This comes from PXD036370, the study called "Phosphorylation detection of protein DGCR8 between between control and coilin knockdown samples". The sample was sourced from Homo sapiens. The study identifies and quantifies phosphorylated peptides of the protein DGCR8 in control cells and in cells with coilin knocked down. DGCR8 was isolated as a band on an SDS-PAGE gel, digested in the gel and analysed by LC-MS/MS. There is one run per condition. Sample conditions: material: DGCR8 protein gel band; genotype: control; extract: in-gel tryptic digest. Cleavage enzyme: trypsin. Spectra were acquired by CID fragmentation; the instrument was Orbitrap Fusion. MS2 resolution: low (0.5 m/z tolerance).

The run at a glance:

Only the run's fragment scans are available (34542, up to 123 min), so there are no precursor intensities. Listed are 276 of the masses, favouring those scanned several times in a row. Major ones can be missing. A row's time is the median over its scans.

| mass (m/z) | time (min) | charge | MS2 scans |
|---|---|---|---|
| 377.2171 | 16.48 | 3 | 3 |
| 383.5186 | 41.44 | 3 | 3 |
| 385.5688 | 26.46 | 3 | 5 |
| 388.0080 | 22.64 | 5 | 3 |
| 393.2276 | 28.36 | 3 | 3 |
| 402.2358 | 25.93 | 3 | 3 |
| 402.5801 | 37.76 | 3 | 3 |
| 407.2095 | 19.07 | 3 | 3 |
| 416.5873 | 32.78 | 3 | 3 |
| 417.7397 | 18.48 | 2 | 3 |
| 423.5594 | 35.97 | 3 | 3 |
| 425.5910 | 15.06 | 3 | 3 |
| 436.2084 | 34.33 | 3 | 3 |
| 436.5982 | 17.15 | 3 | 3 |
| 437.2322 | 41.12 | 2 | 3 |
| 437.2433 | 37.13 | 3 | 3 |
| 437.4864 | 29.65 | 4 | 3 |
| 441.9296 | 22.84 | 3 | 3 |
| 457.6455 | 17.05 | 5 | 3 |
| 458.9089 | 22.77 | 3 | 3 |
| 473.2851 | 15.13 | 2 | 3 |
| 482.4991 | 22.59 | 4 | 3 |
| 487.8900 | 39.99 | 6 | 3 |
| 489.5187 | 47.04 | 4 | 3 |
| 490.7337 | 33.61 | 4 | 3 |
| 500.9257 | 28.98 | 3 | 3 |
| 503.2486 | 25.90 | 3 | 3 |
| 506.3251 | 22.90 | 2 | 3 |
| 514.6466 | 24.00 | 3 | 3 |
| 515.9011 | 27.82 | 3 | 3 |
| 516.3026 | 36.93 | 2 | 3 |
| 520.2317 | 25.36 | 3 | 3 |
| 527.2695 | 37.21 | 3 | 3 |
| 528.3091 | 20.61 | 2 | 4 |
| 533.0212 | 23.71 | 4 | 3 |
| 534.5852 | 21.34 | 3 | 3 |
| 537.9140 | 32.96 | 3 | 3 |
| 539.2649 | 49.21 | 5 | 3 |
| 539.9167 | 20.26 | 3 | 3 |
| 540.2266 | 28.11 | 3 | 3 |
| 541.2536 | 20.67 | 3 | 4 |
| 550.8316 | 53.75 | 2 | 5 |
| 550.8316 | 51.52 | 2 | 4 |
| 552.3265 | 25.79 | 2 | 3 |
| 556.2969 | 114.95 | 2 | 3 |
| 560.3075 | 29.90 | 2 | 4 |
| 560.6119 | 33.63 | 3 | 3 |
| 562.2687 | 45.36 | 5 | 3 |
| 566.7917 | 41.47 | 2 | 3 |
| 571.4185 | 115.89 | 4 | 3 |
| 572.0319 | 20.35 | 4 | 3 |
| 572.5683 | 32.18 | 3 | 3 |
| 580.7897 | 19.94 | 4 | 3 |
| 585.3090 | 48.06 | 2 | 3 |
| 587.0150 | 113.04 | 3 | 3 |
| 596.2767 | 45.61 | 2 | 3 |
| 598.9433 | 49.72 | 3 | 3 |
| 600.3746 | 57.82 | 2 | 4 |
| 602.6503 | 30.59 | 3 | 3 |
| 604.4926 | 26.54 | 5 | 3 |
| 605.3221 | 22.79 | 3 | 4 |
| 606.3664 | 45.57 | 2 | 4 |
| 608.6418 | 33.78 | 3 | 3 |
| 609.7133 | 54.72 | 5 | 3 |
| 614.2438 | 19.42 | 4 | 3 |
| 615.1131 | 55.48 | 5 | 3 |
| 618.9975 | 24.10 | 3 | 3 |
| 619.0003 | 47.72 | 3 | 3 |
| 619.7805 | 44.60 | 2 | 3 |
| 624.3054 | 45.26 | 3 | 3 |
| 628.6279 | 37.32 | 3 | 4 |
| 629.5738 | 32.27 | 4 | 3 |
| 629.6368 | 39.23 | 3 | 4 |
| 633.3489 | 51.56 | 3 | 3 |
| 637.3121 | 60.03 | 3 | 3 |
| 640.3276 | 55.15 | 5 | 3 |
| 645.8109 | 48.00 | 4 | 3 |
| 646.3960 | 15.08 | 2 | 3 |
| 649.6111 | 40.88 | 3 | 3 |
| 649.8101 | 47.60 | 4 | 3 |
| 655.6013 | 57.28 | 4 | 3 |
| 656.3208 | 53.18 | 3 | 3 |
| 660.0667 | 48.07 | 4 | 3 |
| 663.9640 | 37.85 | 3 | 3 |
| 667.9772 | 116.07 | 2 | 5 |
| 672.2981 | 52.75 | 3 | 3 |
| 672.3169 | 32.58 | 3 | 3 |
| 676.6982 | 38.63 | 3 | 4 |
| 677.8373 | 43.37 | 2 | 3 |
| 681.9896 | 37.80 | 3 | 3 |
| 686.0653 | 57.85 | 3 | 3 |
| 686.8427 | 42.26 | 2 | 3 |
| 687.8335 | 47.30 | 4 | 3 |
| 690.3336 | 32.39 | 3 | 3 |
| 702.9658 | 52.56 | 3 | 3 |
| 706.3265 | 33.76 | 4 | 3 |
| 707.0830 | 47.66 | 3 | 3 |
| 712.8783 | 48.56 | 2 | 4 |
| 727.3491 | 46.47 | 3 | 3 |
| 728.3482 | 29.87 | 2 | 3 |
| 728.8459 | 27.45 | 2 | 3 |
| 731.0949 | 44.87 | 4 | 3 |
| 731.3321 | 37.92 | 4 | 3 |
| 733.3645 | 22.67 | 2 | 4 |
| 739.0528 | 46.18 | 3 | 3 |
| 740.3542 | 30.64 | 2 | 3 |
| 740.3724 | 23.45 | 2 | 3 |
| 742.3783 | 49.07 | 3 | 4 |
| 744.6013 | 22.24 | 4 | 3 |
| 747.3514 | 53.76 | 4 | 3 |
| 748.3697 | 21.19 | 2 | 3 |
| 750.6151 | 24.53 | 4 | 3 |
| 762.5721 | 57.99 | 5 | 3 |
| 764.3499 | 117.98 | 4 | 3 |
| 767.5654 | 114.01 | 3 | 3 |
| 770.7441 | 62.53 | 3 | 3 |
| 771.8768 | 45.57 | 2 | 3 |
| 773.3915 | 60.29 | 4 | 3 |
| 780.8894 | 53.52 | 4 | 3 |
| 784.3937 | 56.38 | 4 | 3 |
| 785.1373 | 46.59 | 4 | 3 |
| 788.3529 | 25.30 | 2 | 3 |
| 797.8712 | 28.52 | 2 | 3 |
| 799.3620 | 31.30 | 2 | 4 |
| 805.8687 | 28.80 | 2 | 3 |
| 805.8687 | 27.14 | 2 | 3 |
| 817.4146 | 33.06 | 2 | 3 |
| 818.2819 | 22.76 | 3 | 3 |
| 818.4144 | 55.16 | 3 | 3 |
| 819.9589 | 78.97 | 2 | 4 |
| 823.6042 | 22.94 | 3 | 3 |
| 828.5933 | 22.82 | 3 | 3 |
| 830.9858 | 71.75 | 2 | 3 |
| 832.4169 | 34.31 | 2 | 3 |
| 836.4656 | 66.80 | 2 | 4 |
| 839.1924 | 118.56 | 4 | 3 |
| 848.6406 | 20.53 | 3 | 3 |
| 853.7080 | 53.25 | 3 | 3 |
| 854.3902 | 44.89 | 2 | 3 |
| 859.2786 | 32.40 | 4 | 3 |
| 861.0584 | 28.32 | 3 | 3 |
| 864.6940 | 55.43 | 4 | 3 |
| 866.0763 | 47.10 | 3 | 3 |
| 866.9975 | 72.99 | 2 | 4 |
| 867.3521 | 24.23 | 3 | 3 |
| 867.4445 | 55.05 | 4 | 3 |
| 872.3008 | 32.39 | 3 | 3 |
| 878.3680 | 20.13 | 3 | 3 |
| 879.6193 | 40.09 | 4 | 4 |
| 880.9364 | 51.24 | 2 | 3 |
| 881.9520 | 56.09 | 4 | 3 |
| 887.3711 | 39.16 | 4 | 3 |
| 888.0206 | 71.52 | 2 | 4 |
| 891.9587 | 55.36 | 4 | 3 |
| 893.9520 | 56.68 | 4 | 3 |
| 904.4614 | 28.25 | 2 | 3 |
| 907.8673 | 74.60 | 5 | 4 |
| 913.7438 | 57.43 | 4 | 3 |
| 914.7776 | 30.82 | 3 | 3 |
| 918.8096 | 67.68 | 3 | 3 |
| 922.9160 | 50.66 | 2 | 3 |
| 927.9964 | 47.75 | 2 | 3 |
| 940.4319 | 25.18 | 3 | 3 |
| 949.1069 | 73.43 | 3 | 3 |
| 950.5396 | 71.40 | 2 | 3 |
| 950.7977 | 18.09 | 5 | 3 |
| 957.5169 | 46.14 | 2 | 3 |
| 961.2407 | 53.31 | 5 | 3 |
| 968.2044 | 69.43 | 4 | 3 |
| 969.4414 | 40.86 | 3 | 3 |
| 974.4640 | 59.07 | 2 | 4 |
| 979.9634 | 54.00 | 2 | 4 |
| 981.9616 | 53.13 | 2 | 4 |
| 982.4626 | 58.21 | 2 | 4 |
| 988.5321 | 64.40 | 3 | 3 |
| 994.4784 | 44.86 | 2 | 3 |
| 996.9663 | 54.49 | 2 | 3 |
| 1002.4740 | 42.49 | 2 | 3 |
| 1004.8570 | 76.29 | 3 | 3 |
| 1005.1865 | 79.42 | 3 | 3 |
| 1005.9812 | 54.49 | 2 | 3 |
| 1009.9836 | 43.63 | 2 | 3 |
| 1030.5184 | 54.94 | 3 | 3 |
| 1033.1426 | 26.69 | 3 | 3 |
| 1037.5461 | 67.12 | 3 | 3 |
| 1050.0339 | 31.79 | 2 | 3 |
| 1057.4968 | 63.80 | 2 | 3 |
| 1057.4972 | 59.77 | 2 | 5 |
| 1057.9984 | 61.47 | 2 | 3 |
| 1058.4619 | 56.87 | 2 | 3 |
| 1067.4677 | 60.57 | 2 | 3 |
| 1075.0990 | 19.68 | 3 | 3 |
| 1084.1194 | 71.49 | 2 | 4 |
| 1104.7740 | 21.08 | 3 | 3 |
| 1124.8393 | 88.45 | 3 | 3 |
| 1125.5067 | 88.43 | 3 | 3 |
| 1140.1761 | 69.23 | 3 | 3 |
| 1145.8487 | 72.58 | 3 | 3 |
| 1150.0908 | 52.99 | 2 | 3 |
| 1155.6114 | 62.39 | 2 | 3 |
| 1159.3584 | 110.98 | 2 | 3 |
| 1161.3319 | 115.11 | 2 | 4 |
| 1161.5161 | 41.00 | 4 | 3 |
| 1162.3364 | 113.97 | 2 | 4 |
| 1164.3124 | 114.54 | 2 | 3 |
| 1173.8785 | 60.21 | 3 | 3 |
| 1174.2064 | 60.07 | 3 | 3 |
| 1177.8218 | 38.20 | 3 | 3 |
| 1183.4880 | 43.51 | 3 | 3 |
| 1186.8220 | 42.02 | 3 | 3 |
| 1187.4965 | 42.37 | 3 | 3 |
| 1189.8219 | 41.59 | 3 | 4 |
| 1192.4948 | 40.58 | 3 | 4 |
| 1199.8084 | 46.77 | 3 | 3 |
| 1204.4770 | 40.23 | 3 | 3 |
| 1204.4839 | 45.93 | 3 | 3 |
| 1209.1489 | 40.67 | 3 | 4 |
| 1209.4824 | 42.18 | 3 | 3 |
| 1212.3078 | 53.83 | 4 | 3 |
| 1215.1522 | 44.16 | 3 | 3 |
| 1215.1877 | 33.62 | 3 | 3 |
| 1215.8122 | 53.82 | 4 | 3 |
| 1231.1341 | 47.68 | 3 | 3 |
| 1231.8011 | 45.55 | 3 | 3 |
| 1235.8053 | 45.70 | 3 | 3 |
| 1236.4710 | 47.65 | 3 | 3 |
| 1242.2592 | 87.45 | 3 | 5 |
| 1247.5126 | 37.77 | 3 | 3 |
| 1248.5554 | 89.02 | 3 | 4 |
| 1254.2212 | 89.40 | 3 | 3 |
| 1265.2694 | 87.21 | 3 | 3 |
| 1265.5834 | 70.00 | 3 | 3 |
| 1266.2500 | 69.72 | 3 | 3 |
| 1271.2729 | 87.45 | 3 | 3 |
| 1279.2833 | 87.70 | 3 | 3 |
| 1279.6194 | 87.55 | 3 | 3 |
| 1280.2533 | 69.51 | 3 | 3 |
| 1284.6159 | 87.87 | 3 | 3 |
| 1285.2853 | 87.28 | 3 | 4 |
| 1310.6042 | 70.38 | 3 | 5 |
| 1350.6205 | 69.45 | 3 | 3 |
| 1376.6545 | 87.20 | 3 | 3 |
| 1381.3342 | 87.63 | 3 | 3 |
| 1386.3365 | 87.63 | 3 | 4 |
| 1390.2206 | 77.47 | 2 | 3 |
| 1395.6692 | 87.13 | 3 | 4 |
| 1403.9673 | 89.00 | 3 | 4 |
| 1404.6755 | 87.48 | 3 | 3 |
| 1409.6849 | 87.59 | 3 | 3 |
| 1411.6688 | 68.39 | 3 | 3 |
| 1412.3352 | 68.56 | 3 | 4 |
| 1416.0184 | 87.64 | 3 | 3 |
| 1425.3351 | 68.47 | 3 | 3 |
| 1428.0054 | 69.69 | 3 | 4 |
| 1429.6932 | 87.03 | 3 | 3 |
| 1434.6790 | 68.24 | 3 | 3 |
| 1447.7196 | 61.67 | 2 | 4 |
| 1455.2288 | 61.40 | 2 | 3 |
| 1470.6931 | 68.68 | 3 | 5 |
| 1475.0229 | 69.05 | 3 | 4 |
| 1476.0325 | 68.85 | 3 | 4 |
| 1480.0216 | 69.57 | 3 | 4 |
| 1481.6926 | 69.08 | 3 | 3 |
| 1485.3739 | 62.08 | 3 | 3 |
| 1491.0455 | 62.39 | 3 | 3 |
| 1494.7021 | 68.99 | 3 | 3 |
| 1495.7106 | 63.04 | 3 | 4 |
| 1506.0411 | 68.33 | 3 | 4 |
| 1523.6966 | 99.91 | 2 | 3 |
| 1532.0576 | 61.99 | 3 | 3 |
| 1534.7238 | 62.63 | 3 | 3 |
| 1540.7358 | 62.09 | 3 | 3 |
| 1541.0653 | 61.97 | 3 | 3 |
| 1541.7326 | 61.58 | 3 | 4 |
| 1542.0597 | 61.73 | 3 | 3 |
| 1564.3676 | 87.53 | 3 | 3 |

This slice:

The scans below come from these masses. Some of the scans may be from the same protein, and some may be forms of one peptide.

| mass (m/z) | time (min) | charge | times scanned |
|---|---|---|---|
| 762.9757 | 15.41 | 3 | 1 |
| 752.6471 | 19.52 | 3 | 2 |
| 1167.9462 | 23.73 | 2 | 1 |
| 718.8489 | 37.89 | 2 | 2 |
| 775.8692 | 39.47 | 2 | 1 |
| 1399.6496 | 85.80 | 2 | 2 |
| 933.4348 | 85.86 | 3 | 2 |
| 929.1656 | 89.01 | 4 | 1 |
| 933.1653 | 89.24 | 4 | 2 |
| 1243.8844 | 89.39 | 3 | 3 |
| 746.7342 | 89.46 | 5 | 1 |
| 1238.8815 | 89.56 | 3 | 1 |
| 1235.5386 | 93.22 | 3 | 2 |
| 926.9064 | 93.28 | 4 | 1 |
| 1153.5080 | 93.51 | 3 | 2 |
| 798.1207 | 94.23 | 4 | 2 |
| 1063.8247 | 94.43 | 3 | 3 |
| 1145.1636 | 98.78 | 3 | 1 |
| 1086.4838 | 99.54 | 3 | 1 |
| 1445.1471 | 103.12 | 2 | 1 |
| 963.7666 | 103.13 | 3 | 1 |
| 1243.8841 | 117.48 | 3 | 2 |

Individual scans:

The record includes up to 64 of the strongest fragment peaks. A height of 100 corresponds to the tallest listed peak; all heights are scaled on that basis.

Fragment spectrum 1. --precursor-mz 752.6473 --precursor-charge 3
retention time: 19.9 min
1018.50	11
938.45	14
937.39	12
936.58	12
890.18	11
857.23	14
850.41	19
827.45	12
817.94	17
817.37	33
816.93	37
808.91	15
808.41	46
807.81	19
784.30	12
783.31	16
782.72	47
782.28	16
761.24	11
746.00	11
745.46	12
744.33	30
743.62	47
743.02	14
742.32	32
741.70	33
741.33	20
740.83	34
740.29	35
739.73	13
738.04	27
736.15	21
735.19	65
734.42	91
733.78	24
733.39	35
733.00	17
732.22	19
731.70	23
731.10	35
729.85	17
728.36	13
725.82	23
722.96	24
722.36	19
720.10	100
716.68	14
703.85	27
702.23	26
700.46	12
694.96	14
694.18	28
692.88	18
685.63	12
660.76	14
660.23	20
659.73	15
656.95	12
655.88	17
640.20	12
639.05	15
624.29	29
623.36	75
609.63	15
Match: YGGDSDHPSDGETSVQPM(ox)MTK via the M+1 peak 25%; or YGGDSDHPSDGETSVQPMM(ox)TK via the M+1 peak 20%; or other 55%
Same sequence; the site is what is uncertain.
Protein: Microprocessor complex subunit DGCR8 (DGCR8, Q8WYQ5), if the peptide is right
Assignments (first sequence):
* 623.36 = y5
* 624.29 = y5 13C
* 659.73 = b13^2+
* 816.93 = b16^2+
* 850.41 = y7

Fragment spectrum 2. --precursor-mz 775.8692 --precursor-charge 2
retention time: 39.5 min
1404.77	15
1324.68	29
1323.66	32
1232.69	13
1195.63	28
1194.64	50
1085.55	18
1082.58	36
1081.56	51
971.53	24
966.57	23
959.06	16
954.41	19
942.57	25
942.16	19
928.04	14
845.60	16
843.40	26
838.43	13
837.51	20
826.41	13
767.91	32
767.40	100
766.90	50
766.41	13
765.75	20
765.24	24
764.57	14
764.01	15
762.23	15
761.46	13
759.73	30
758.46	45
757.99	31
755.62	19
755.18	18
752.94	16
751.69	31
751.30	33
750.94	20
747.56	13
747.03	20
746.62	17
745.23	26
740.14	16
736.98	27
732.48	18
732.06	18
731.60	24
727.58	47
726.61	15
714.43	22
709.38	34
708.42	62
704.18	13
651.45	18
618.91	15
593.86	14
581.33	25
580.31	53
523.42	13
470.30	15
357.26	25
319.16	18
Match: NLELDEEGAGGFTAK 99%
Protein: Microprocessor complex subunit DGCR8 (DGCR8, Q8WYQ5)
Assignments:
* 319.16 = y3
* 357.26 = b3
* 470.30 = b4
* 523.42 = y5
* 580.31 = y6
* 581.33 = y6 13C
* 651.45 = y7
* 708.42 = y8
* 709.38 = y8 13C
* 714.43 = b6
* 766.90 = parent-H2O^2+
* 826.41 = b7-NH3
* 837.51 = y9
* 838.43 = y9 13C
* 843.40 = b7
* 954.41 = b9-NH3
* 966.57 = y10
* 971.53 = b9
* 1081.56 = y11
* 1082.58 = y11 13C
* 1085.55 = b11
* 1194.64 = y12
* 1195.63 = y12 13C
* 1232.69 = b12
* 1323.66 = y13
* 1324.68 = y13 13C
* 1404.77 = b14

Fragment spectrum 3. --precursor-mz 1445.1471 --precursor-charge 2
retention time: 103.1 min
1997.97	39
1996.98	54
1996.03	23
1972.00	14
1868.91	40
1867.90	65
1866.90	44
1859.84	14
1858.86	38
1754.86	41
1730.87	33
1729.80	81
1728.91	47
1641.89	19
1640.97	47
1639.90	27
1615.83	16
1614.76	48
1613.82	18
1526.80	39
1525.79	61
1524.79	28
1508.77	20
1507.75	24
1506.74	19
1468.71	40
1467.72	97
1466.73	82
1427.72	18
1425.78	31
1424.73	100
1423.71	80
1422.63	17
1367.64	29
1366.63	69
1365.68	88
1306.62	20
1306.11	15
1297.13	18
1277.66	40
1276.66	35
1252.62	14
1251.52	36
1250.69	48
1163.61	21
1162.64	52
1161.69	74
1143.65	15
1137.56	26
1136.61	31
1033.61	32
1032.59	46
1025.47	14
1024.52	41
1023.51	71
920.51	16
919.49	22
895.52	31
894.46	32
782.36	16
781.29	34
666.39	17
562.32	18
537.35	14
Match: VEYAVLDELEDFTDNLELDEEGAGGF 99%
Protein: Microprocessor complex subunit DGCR8 (DGCR8, Q8WYQ5)
Assignments:
* 537.35 = y6
* 562.32 = b5
* 666.39 = y7
* 781.29 = y8
* 782.36 = y8 13C
* 894.46 = y9
* 919.49 = b8
* 920.51 = b8 13C
* 1023.51 = y10
* 1024.52 = y10 13C
* 1032.59 = b9
* 1033.61 = b9 13C
* 1136.61 = y11
* 1137.56 = y11 13C
* 1143.65 = b10-H2O
* 1161.69 = b10
* 1162.64 = b10 13C
* 1250.69 = y12
* 1251.52 = y12 13C
* 1276.66 = b11
* 1365.68 = y13
* 1366.63 = y13 13C
* 1423.71 = b12
* 1466.73 = y14
* 1506.74 = b13-H2O
* 1524.79 = b13
* 1613.82 = y15
* 1639.90 = b14
* 1728.91 = y16
* 1866.90 = b16
* 1996.03 = b17

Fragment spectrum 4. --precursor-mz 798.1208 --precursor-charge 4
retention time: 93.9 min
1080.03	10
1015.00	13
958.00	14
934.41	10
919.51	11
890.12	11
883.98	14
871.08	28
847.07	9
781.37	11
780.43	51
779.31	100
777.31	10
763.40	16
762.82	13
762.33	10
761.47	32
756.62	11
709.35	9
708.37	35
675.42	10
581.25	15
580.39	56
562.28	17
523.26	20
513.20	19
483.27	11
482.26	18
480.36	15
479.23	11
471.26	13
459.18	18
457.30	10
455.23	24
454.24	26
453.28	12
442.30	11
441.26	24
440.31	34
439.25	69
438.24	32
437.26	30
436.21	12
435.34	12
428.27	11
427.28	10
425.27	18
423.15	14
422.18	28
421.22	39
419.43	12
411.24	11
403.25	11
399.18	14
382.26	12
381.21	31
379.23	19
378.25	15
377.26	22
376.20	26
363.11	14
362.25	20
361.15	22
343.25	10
Relative to scan 2, this peptide measures about 1638.73 Da heavier. Recurring here: that scan's y5, y6 and y8.
Match: VEYAVLDELEDFTDNLELDEEGAGGFTAK 90%
Protein: Microprocessor complex subunit DGCR8 (DGCR8, Q8WYQ5)
Assignments:
* 419.43 = y9^2+
* 523.26 = y5
* 562.28 = b5
* 580.39 = y6
* 581.25 = y6 13C
* 675.42 = b6
* 708.37 = y8
* 709.35 = y8 13C
* 883.98 = y17^2+
* 919.51 = b8
* 1015.00 = y19^2+

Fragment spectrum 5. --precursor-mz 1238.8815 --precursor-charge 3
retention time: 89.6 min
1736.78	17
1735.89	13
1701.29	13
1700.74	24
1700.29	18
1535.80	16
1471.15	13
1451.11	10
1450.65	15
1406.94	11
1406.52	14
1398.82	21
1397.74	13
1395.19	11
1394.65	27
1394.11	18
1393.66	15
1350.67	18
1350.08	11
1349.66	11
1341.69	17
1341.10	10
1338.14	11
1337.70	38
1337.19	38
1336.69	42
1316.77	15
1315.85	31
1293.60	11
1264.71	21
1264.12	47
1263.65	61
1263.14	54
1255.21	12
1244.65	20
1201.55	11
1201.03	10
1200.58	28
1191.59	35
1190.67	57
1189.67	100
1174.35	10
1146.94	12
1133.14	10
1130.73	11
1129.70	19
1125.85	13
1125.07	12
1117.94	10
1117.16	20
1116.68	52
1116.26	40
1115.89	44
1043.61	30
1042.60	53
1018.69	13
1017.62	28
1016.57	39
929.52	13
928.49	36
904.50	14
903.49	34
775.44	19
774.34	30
Match: DRVDEEALN(deam)FPYEDDFDNDVDALLEEGLC(cam)APK 40%; or DRVDEEALNFPYEDDFDN(deam)DVDALLEEGLC(cam)APK 35%; or other 25%
Same sequence; the site is what is uncertain.
Protein: Microprocessor complex subunit DGCR8 (DGCR8, Q8WYQ5), if the peptide is right
Assignments (first sequence):
* 774.34 = y7
* 775.44 = y7 13C
* 903.49 = y8
* 904.50 = y8 13C
* 928.49 = b8
* 929.52 = b8 13C
* 1016.57 = y9
* 1017.62 = y9 13C
* 1129.70 = y10
* 1130.73 = y10 13C
* 1133.14 = y20^2+
* 1200.58 = y11 or b20^2+
* 1263.14 = y22^2+
* 1293.60 = b22^2+
* 1315.85 = y12
* 1316.77 = y12 13C
* 1336.69 = y23^2+
* 1341.10 = b23-H2O^2+
* 1350.08 = b23^2+
* 1394.11 = y24^2+
* 1397.74 = y13-NH3 or b24-H2O^2+
* 1406.52 = b24^2+
* 1451.11 = y25^2+
* 1471.15 = b25^2+
* 1535.80 = b26^2+
* 1700.74 = b29^2+

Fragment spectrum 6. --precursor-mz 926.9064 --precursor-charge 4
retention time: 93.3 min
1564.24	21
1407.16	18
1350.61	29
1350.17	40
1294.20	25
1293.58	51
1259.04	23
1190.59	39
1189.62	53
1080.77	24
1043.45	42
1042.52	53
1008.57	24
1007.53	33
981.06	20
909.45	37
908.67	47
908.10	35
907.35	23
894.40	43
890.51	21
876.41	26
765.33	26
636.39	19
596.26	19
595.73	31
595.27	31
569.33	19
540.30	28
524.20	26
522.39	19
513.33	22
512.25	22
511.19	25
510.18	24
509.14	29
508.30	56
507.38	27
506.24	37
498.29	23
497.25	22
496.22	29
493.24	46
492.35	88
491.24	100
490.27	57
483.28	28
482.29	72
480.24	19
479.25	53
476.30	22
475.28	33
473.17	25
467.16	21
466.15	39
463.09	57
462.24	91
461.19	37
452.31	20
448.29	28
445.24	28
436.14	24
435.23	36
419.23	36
Match: DRVDEEALNFPYEDDFDNDVDALLEEGLC(triox)APK 35%; or other 65%
Protein: Microprocessor complex subunit DGCR8 (DGCR8, Q8WYQ5), if the peptide is right
Assignments:
* 466.15 = y4
* 595.27 = b10^2+
* 636.39 = y6
* 765.33 = y7
* 876.41 = y8-H2O
* 894.40 = y8
* 1007.53 = y9
* 1008.57 = y9 13C
* 1042.52 = b9
* 1043.45 = b9 13C
* 1189.62 = b10
* 1190.59 = b10 13C

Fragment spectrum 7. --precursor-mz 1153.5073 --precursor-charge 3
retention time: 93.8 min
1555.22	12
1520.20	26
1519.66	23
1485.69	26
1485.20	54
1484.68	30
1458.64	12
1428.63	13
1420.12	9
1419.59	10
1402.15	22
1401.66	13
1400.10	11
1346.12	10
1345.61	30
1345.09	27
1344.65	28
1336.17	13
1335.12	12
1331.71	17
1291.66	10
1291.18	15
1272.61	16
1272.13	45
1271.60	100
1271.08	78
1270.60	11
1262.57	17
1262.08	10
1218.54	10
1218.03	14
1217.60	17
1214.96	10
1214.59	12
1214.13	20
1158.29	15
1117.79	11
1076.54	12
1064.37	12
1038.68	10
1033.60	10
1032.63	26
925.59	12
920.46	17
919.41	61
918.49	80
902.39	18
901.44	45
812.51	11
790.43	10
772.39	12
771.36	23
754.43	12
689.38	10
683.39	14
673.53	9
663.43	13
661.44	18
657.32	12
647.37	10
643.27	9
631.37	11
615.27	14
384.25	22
Match: VDEEALNFPYEDDFDNDVDALLEEGLC(cam)AP(ox)K 40%; or other 60%
Protein: Microprocessor complex subunit DGCR8 (DGCR8, Q8WYQ5), if the peptide is right
Assignments:
* 657.32 = b6
* 661.44 = y6
* 771.36 = b7
* 790.43 = y7
* 901.44 = b8-NH3 or y8-H2O
* 918.49 = b8
* 1032.63 = y9
* 1033.60 = y9 13C
* 1076.54 = y19^2+
* 1270.60 = b22^2+
* 1331.71 = y12
* 1335.12 = b23^2+
* 1344.65 = y23^2+
* 1401.66 = y24^2+
* 1484.68 = b26^2+
* 1519.66 = b13-H2O

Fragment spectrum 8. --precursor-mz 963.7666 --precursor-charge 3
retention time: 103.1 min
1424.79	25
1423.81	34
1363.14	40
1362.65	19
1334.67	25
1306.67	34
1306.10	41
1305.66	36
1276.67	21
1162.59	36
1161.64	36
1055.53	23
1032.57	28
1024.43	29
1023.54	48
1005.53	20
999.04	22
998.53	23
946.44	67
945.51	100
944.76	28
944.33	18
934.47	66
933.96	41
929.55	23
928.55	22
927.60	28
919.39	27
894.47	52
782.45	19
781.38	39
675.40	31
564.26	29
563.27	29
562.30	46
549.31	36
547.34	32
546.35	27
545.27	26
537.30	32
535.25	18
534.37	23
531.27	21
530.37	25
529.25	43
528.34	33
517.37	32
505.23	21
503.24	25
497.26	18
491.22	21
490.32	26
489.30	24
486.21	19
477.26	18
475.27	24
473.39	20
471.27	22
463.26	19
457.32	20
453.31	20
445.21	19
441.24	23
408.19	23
Same neutral mass as scan 3, in a different charge state and at about the same time. The peaks in common include scan 3's b9, b10, b11, b12, y6, y8, y9 and y10.
Match: VEYAVLDELEDFTDNLELDEEGAGGF 99%
Protein: Microprocessor complex subunit DGCR8 (DGCR8, Q8WYQ5)
Assignments:
* 408.19 = y5
* 445.21 = b4-H2O
* 463.26 = b4
* 534.37 = a5
* 537.30 = y6
* 562.30 = b5
* 675.40 = b6
* 781.38 = y8
* 782.45 = y8 13C
* 894.47 = y9
* 919.39 = b8
* 933.96 = b16^2+
* 998.53 = b17^2+
* 1005.53 = y10-H2O
* 1023.54 = y10
* 1024.43 = y10 13C
* 1032.57 = b9
* 1161.64 = b10
* 1276.67 = b11
* 1305.66 = b23^2+
* 1362.65 = b25^2+
* 1423.81 = b12
* 1424.79 = b12 13C

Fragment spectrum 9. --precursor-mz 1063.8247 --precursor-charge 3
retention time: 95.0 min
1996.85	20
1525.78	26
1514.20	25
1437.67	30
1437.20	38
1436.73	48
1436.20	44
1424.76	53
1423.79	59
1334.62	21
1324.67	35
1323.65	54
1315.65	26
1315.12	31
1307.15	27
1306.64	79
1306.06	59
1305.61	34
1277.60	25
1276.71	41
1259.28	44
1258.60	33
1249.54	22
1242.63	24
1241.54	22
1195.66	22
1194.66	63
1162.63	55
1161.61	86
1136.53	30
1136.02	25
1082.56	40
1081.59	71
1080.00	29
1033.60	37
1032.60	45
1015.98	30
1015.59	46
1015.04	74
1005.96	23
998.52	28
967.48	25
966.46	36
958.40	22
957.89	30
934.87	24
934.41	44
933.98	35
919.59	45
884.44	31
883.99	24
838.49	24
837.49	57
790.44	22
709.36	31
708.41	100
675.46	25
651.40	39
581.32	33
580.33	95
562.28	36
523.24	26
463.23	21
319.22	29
The same neutral mass as scan 4, at another charge. The peaks in common include that scan's b5, b6, b8, y5, y6, y8, y17^2+ and y19^2+.
Match: VEYAVLDELEDFTDNLELDEEGAGGFTAK 99%
Protein: Microprocessor complex subunit DGCR8 (DGCR8, Q8WYQ5)
Assignments:
* 319.22 = y3
* 463.23 = b4
* 523.24 = y5
* 562.28 = b5
* 580.33 = y6
* 581.32 = y6 13C
* 651.40 = y7
* 675.46 = b6
* 708.41 = y8
* 709.36 = y8 13C
* 790.44 = b7
* 837.49 = y9
* 838.49 = y9 13C
* 883.99 = y17^2+
* 919.59 = b8
* 934.41 = b16^2+
* 957.89 = y18^2+
* 966.46 = y10
* 967.48 = y10 13C
* 998.52 = b17^2+
* 1005.96 = y19-H2O^2+
* 1015.04 = y19^2+
* 1032.60 = b9
* 1033.60 = b9 13C
* 1081.59 = y11
* 1082.56 = y11 13C
* 1136.02 = y21^2+
* 1161.61 = b10
* 1162.63 = b10 13C
* 1194.66 = y12
* 1195.66 = y12 13C
* 1241.54 = b21^2+
* 1249.54 = y23-NH3^2+ or y23-H2O^2+
* 1276.71 = b11
* 1277.60 = b11 13C
* 1306.06 = b23^2+
* 1323.65 = y13
* 1324.67 = y13 13C
* 1423.79 = b12
* 1424.76 = b12 13C
* 1436.20 = b26^2+
* 1436.73 = y14

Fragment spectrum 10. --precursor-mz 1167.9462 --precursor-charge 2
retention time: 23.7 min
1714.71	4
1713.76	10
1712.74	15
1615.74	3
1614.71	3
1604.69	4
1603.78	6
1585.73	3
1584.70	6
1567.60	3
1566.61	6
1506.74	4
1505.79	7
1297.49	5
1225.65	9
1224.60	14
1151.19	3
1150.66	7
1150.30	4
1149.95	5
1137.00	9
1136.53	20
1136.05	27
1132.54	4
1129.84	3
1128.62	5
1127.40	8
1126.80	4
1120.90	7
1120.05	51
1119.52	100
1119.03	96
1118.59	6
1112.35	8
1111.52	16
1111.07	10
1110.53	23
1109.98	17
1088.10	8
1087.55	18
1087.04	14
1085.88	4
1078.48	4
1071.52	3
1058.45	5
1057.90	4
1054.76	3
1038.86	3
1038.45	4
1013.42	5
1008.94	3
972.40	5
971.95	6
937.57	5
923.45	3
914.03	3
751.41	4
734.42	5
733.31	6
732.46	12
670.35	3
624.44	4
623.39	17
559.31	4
Match: YGGDSDHPS(ph)DGETSVQPM(ox)MTK 50%; or YGGDSDHPS(ph)DGETSVQPMM(ox)TK 45%
Same sequence; the site is what is uncertain.
Protein: Microprocessor complex subunit DGCR8 (DGCR8, Q8WYQ5)
Assignments (first sequence):
* 623.39 = y5
* 624.44 = y5 13C
* 670.35 = y12^2+
* 732.46 = b7
* 733.31 = b7 13C
* 751.41 = y6
* 937.57 = y8
* 971.95 = y17^2+
* 1013.42 = b10-H3PO4
* 1038.45 = y9
* 1119.03 = parent-H3PO4^2+
* 1150.30 = b11-H2O
* 1224.60 = y11
* 1225.65 = y11 13C
* 1297.49 = b12
* 1505.79 = y14-H3PO4
* 1566.61 = b15-H2O
* 1567.60 = b15-H2O 13C
* 1584.70 = b15
* 1603.78 = y14
* 1604.69 = y14 13C
* 1614.71 = b16-H3PO4
* 1615.74 = b16-H3PO4 13C
* 1712.74 = b16
* 1713.76 = b16 13C

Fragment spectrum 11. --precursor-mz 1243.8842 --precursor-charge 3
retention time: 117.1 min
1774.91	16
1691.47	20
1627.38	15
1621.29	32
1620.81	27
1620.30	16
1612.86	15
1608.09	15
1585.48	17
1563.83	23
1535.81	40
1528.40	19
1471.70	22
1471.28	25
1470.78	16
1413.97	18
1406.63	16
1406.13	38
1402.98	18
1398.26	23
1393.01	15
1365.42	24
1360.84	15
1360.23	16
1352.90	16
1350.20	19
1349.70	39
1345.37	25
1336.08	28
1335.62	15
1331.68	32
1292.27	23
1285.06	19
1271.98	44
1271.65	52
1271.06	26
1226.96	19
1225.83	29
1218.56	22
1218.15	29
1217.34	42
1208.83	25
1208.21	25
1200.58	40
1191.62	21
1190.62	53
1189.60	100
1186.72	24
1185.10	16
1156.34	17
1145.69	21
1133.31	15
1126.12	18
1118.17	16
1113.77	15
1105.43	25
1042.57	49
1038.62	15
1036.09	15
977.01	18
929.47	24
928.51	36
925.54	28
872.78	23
Match: DRVDEEALNFPYEDDFDNDVDALLEEGLC(cam)AP(ox)K 35%; or other 65%
Protein: Microprocessor complex subunit DGCR8 (DGCR8, Q8WYQ5), if the peptide is right
Assignments:
* 928.51 = b8
* 929.47 = b8 13C
* 1036.09 = b17^2+
* 1042.57 = b9
* 1145.69 = y10
* 1189.60 = b10
* 1190.62 = b10 13C
* 1271.06 = y22^2+
* 1331.68 = y12
* 1349.70 = b23^2+
* 1406.13 = b24^2+
* 1470.78 = b25^2+
* 1563.83 = b27^2+
* 1620.30 = b28^2+
* 1691.47 = b29-H2O^2+
* 1774.91 = y16

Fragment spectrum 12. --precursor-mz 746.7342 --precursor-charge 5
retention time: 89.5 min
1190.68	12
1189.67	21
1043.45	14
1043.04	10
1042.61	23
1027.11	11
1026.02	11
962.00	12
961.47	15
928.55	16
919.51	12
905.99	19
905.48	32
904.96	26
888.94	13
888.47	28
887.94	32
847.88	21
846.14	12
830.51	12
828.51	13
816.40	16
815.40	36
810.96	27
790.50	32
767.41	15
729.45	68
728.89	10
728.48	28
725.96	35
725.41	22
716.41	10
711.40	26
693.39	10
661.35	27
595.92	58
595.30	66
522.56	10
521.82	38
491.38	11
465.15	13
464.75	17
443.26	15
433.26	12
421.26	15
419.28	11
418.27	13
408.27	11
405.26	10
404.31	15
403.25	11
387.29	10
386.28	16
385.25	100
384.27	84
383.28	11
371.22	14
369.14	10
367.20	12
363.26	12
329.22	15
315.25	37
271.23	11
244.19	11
Match: DRVDEEALNFPYEDDFDNDVDALLEEGLC(cam)AP(ox)K 30%; or other 70%
Protein: Microprocessor complex subunit DGCR8 (DGCR8, Q8WYQ5), if the peptide is right
Assignments:
* 371.22 = b3
* 408.27 = b7^2+
* 491.38 = y4
* 521.82 = b9^2+
* 595.30 = b10^2+
* 661.35 = y6
* 725.41 = b12^2+
* 790.50 = y7
* 815.40 = b7
* 816.40 = b7 13C
* 830.51 = y15^2+
* 887.94 = y16^2+
* 904.96 = b15^2+
* 919.51 = y8
* 928.55 = b8
* 961.47 = y17^2+
* 1042.61 = b9
* 1189.67 = b10
* 1190.68 = b10 13C

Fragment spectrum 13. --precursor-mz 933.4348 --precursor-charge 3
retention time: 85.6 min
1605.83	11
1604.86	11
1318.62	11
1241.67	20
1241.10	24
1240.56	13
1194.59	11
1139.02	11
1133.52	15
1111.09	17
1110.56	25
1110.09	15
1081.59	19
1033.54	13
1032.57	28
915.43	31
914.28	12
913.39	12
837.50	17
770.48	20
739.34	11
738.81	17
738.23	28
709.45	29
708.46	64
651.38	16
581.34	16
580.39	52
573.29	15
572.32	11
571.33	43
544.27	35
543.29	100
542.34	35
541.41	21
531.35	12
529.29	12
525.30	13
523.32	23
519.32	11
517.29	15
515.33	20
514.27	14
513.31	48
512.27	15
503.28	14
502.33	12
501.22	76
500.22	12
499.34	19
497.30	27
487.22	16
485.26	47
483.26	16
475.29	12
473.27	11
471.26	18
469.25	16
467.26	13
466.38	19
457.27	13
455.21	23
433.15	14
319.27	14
Relative to scan 9, this peptide measures about 391.17 Da lighter. Recurring here: that scan's y3, y5, y6, y7, y8, y9, y11 and y12. Moved by the same mass, divided by the ion's charge: scan 9's b10 to 770.48 (b7 here), b12 to 1032.57 (b9 here), b23^2+ to 1110.09 (b20^2+ here), b26^2+ to 1240.56 (b23^2+ here).
Match: AVLDELEDFTDNLELDEEGAGGFTAK 99%
Protein: Microprocessor complex subunit DGCR8 (DGCR8, Q8WYQ5)
Assignments:
* 319.27 = y3
* 466.38 = y4
* 523.32 = y5
* 541.41 = y11^2+
* 580.39 = y6
* 581.34 = y6 13C
* 651.38 = y7
* 708.46 = y8
* 709.45 = y8 13C
* 770.48 = b7
* 837.50 = y9
* 1032.57 = b9
* 1033.54 = b9 13C
* 1081.59 = y11
* 1110.09 = b20^2+
* 1133.52 = b10
* 1194.59 = y12
* 1240.56 = b23^2+
* 1604.86 = b14
* 1605.83 = b14 13C

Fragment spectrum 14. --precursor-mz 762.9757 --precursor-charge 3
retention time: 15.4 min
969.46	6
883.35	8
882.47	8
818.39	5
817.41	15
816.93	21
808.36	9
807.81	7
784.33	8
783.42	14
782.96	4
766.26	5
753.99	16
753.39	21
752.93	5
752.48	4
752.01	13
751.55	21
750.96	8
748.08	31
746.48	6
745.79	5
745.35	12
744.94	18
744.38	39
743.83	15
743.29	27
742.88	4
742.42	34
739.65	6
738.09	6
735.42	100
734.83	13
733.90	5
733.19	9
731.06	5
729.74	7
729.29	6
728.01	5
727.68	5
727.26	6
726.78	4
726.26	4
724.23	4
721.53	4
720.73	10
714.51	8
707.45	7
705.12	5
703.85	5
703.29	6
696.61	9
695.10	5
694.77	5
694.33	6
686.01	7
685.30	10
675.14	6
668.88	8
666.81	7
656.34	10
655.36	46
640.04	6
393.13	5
Match: YGGDSDHPSDGETSVQPM(diox)M(ox)TK 35%; or other 65%
Protein: Microprocessor complex subunit DGCR8 (DGCR8, Q8WYQ5), if the peptide is right
Assignments:
* 393.13 = b4
* 655.36 = y5
* 656.34 = y5 13C
* 743.83 = b15-H2O^2+
* 783.42 = y6
* 784.33 = y6 13C
* 816.93 = b16^2+
* 882.47 = y7
* 969.46 = y8

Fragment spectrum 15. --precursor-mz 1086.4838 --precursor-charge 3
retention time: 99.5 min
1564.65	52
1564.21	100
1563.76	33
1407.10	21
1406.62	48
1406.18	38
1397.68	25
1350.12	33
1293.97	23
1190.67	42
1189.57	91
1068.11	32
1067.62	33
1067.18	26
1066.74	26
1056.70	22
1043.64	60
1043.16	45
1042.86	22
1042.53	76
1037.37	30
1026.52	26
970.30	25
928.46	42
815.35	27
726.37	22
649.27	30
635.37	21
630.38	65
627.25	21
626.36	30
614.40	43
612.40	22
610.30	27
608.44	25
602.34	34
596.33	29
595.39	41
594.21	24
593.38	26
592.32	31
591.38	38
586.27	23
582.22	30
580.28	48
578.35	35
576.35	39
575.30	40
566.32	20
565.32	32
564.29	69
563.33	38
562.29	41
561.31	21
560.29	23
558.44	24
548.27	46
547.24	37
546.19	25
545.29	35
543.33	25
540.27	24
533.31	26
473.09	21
Match: DRVDEEALNFPYEDDFDNDVDALLEEGL 90%
Protein: Microprocessor complex subunit DGCR8 (DGCR8, Q8WYQ5)
Assignments:
* 560.29 = y5
* 595.39 = b10^2+
* 726.37 = b6-H2O
* 815.35 = b7
* 928.46 = b8
* 1042.53 = b9
* 1189.57 = b10
* 1190.67 = b10 13C
* 1406.18 = b24^2+
* 1563.76 = b27^2+
* 1564.65 = y14

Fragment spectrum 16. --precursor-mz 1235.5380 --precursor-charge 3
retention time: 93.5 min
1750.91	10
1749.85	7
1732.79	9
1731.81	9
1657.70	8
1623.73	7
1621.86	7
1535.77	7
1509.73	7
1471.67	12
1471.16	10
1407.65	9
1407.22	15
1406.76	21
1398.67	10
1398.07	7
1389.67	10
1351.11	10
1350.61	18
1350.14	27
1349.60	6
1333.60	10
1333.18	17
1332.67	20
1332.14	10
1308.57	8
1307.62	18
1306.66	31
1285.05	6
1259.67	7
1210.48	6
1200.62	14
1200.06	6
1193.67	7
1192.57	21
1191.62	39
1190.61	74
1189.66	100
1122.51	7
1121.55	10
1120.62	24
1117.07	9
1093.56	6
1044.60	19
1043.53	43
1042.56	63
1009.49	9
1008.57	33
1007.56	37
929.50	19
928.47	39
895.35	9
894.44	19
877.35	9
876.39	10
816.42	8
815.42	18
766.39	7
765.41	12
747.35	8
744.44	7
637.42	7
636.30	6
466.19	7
Match: DRVDEEALNFPYEDDFDNDVDALLEEGLC(triox)APK 40%; or other 60%
Protein: Microprocessor complex subunit DGCR8 (DGCR8, Q8WYQ5), if the peptide is right
Assignments:
* 466.19 = y4
* 636.30 = y6
* 744.44 = b6
* 747.35 = y7-H2O
* 765.41 = y7
* 766.39 = y7 13C
* 815.42 = b7
* 816.42 = b7 13C
* 876.39 = y8-H2O
* 894.44 = y8
* 895.35 = y8 13C
* 928.47 = b8
* 929.50 = b8 13C
* 1007.56 = y9
* 1042.56 = b9
* 1043.53 = b9 13C
* 1120.62 = y10
* 1121.55 = y10 13C
* 1189.66 = b10
* 1190.61 = b10 13C
* 1191.62 = y11
* 1192.57 = y11 13C
* 1200.06 = b20^2+
* 1306.66 = y12
* 1307.62 = y12 13C
* 1332.14 = y23^2+
* 1349.60 = b23^2+
* 1749.85 = y16

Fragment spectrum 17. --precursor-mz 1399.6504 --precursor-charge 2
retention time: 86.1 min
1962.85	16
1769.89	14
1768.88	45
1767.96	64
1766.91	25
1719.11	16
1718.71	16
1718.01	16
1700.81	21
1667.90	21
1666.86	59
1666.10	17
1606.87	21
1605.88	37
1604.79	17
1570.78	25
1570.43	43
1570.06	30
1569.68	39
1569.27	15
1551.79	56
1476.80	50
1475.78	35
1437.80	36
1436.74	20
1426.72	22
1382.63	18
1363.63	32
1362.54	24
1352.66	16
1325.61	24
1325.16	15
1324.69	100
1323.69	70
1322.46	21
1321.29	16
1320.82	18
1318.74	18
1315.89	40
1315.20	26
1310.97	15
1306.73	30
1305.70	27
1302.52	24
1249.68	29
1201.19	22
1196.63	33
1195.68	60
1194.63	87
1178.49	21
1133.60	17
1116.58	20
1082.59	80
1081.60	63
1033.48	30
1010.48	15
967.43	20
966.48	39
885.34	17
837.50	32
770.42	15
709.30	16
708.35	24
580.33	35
Same neutral mass as scan 13, in a different charge state. Shared peaks include that scan's b7, b10, b14, y6, y8, y9, y11 and y12.
Match: AVLDELEDFTDNLELDEEGAGGFTAK 99%
Protein: Microprocessor complex subunit DGCR8 (DGCR8, Q8WYQ5)
Assignments:
* 580.33 = y6
* 708.35 = y8
* 770.42 = b7
* 837.50 = y9
* 966.48 = y10
* 967.43 = y10 13C
* 1081.60 = y11
* 1116.58 = b10-NH3
* 1133.60 = b10
* 1194.63 = y12
* 1195.68 = y12 13C
* 1305.70 = y13-H2O or y24-H2O^2+
* 1323.69 = y13
* 1362.54 = b12
* 1436.74 = y14
* 1475.78 = b13
* 1604.79 = b14
* 1700.81 = b15-NH3
* 1718.01 = b15
* 1766.91 = y17

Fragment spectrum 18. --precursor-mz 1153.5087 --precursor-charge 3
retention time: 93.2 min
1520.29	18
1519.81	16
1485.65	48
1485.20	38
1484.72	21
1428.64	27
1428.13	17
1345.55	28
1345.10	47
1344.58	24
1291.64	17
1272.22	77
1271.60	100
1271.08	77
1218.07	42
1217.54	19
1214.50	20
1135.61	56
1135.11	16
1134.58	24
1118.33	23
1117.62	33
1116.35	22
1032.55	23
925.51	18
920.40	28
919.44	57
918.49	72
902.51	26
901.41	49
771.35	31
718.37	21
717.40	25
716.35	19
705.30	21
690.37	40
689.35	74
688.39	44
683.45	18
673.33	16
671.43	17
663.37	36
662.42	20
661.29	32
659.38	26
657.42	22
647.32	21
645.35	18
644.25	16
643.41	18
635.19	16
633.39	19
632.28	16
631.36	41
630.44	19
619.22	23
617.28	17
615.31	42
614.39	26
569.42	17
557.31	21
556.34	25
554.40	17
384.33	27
Match: VDEEALNFPYEDDFDNDVDALLEEGLC(cam)AP(ox)K 40%; or other 60%
Protein: Microprocessor complex subunit DGCR8 (DGCR8, Q8WYQ5), if the peptide is right
Assignments:
* 643.41 = y6-H2O
* 657.42 = b6
* 661.29 = y6
* 771.35 = b7
* 901.41 = b8-NH3 or y8-H2O
* 918.49 = b8
* 1032.55 = y9
* 1344.58 = y23^2+
* 1428.13 = b25^2+
* 1484.72 = b26^2+ or y26-H2O^2+

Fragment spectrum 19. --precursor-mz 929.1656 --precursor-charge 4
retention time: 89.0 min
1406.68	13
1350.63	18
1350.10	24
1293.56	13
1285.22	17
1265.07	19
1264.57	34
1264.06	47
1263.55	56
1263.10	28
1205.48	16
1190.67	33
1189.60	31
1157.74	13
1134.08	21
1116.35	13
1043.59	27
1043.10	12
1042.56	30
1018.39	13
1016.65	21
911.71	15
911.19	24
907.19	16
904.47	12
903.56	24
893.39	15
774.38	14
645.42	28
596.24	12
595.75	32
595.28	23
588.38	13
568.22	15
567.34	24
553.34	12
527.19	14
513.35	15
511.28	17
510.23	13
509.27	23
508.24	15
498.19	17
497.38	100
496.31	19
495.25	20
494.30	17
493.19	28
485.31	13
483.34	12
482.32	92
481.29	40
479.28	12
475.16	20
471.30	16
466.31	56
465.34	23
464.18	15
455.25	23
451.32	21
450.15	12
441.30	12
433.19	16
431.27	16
Compared with scan 15, the neutral mass is about 456.20 Da heavier. The peaks in common include that scan's b9, b10 and b10^2+. Moved by the same mass: that scan's y5 to 1016.65 (y9 here).
Match: DRVDEEALNFPYEDDFDNDVDALLEEGLC(cam)APK 90%
Protein: Microprocessor complex subunit DGCR8 (DGCR8, Q8WYQ5)
Assignments:
* 475.16 = y4
* 588.38 = y5
* 595.75 = b10^2+
* 645.42 = y6
* 774.38 = y7
* 903.56 = y8
* 904.47 = y8 13C
* 1016.65 = y9
* 1042.56 = b9
* 1189.60 = b10
* 1263.55 = y22^2+

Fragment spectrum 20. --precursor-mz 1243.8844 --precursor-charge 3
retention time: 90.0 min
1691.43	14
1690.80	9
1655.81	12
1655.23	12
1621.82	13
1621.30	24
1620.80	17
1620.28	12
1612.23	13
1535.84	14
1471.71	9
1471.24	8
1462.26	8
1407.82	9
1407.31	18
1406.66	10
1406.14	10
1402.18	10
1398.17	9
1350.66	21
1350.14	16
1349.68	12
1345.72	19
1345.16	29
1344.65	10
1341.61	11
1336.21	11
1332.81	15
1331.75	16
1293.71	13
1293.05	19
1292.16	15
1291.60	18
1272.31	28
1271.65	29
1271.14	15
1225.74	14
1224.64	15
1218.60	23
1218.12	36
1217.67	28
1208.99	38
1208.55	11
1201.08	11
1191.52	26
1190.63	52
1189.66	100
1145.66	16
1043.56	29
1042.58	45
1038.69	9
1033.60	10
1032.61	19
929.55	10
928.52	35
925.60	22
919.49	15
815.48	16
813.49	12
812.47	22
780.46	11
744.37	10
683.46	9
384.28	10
Match: DRVDEEALNFPYEDDFDNDVDALLEEGLC(cam)AP(ox)K 40%; or other 60%
Protein: Microprocessor complex subunit DGCR8 (DGCR8, Q8WYQ5), if the peptide is right
Assignments:
* 744.37 = b6
* 815.48 = b7
* 919.49 = y8
* 928.52 = b8
* 929.55 = b8 13C
* 1032.61 = y9
* 1033.60 = y9 13C
* 1042.58 = b9
* 1043.56 = b9 13C
* 1145.66 = y10
* 1189.66 = b10
* 1190.63 = b10 13C
* 1271.14 = y22^2+
* 1293.05 = b22^2+
* 1331.75 = y12
* 1332.81 = y12 13C
* 1344.65 = y23^2+
* 1349.68 = b23^2+
* 1406.14 = b24^2+
* 1620.28 = b28^2+
* 1691.43 = b29-H2O^2+

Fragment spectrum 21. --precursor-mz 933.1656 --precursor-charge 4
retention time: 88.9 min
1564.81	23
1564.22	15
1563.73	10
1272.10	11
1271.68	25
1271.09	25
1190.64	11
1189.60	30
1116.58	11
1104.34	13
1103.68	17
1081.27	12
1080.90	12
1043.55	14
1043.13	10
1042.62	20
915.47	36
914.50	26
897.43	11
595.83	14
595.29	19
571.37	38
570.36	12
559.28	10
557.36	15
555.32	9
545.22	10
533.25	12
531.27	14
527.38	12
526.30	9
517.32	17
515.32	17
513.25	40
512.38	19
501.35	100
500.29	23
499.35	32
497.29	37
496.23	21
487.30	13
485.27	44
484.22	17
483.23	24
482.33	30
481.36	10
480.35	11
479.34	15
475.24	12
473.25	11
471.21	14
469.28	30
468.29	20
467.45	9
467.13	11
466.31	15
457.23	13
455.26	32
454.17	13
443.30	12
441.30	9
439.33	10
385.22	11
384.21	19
Match: no confident match

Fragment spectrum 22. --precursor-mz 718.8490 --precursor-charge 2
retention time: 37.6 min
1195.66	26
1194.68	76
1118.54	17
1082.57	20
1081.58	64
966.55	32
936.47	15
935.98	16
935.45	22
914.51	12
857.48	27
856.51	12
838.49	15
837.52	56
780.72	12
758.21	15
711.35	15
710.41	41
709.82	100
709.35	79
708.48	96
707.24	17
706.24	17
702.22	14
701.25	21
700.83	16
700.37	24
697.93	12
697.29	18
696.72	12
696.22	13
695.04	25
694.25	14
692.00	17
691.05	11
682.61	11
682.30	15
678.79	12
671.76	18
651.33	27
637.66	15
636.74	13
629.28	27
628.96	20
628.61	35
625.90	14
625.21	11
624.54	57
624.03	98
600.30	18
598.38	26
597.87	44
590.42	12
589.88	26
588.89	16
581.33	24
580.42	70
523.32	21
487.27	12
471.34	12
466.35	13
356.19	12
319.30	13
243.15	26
Against scan 2, the neutral mass is about 114.04 Da lighter. Recurring here: that scan's y5, y6, y7, y8, y9, y10, y11 and y12. Moved by the same mass: that scan's b3 to 243.15 (b2 here), b4 to 356.19 (b3 here), b6 to 600.30 (b5 here), b9 to 857.48 (b8 here), b12 to 1118.54 (b11 here).
Match: LELDEEGAGGFTAK 99%
Protein: Microprocessor complex subunit DGCR8 (DGCR8, Q8WYQ5)
Assignments:
* 243.15 = b2
* 319.30 = y3
* 356.19 = b3
* 466.35 = y4
* 471.34 = b4
* 523.32 = y5
* 580.42 = y6
* 581.33 = y6 13C
* 597.87 = y12^2+
* 600.30 = b5
* 651.33 = y7
* 708.48 = y8
* 709.82 = parent-H2O^2+
* 837.52 = y9
* 838.49 = y9 13C
* 857.48 = b8
* 914.51 = b9
* 966.55 = y10
* 1081.58 = y11
* 1082.57 = y11 13C
* 1118.54 = b11
* 1194.68 = y12
* 1195.66 = y12 13C

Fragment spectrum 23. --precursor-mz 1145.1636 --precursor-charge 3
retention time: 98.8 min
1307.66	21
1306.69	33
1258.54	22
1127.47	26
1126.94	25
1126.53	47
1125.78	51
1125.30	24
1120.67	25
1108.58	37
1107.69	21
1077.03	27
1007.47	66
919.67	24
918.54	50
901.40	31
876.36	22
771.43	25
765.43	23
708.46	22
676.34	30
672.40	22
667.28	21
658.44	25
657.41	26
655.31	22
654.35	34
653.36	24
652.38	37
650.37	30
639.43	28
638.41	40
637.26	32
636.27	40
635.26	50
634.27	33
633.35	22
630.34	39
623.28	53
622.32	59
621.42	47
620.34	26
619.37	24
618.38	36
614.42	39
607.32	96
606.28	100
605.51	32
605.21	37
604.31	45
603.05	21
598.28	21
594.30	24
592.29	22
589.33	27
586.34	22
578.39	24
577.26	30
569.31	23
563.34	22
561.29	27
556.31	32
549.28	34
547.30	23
Match: VDEEALNFPYEDDFDNDVDALLEEGLC(triox)APK 35%; or other 65%
Protein: Microprocessor complex subunit DGCR8 (DGCR8, Q8WYQ5), if the peptide is right
Assignments:
* 618.38 = y6-H2O
* 657.41 = b6
* 765.43 = y7
* 771.43 = b7
* 876.36 = y8-H2O
* 918.54 = b8
* 919.67 = b8 13C
* 1007.47 = y9
* 1120.67 = y10
* 1258.54 = y22^2+
* 1306.69 = y12

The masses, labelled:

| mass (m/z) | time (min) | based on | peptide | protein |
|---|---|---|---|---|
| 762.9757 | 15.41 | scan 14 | YGGDSDHPSDGETSVQPM(diox)M(ox)TK (only a guess) | DGCR8, if the peptide is right |
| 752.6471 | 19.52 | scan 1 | YGGDSDHPSDGETSVQPM(ox)MTK via the M+1 peak (only a guess) | DGCR8, if the peptide is right |
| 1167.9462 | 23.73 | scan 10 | YGGDSDHPS(ph)DGETSVQPM(ox)MTK (site uncertain) | DGCR8 |
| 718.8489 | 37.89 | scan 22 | LELDEEGAGGFTAK | DGCR8 |
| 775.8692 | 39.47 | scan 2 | NLELDEEGAGGFTAK | DGCR8 |
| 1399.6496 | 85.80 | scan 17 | AVLDELEDFTDNLELDEEGAGGFTAK | DGCR8 |
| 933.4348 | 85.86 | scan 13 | AVLDELEDFTDNLELDEEGAGGFTAK | DGCR8 |
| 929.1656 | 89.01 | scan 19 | DRVDEEALNFPYEDDFDNDVDALLEEGLC(cam)APK | DGCR8 |
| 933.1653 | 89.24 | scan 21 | unassigned | - |
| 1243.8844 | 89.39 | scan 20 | DRVDEEALNFPYEDDFDNDVDALLEEGLC(cam)AP(ox)K (only a guess) | DGCR8, if the peptide is right |
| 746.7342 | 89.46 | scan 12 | DRVDEEALNFPYEDDFDNDVDALLEEGLC(cam)AP(ox)K (only a guess) | DGCR8, if the peptide is right |
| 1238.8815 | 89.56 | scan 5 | DRVDEEALN(deam)FPYEDDFDNDVDALLEEGLC(cam)APK (only a guess) | DGCR8, if the peptide is right |
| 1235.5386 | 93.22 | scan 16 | DRVDEEALNFPYEDDFDNDVDALLEEGLC(triox)APK (only a guess) | DGCR8, if the peptide is right |
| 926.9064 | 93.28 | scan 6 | DRVDEEALNFPYEDDFDNDVDALLEEGLC(triox)APK (only a guess) | DGCR8, if the peptide is right |
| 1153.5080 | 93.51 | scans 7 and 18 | VDEEALNFPYEDDFDNDVDALLEEGLC(cam)AP(ox)K (only a guess) | DGCR8, if the peptide is right |
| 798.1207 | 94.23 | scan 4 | VEYAVLDELEDFTDNLELDEEGAGGFTAK | DGCR8 |
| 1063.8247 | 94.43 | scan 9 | VEYAVLDELEDFTDNLELDEEGAGGFTAK | DGCR8 |
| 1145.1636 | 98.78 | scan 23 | VDEEALNFPYEDDFDNDVDALLEEGLC(triox)APK (only a guess) | DGCR8, if the peptide is right |
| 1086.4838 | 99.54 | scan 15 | DRVDEEALNFPYEDDFDNDVDALLEEGL | DGCR8 |
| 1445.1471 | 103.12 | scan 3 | VEYAVLDELEDFTDNLELDEEGAGGF | DGCR8 |
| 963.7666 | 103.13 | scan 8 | VEYAVLDELEDFTDNLELDEEGAGGF | DGCR8 |
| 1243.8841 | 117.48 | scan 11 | DRVDEEALNFPYEDDFDNDVDALLEEGLC(cam)AP(ox)K (only a guess) | DGCR8, if the peptide is right |

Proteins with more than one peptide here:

- Scans 2, 3, 4, 8, 9, 10, 13, 15, 17, 19 and 22: 8 peptides of Microprocessor complex subunit DGCR8 (DGCR8, Q8WYQ5). These scans cover residues 194-222, 228-259 and 267-287 of its 773 residues. Scans 1, 5, 6, 7, 11, 12, 14, 16, 18, 20 and 23 may belong here too.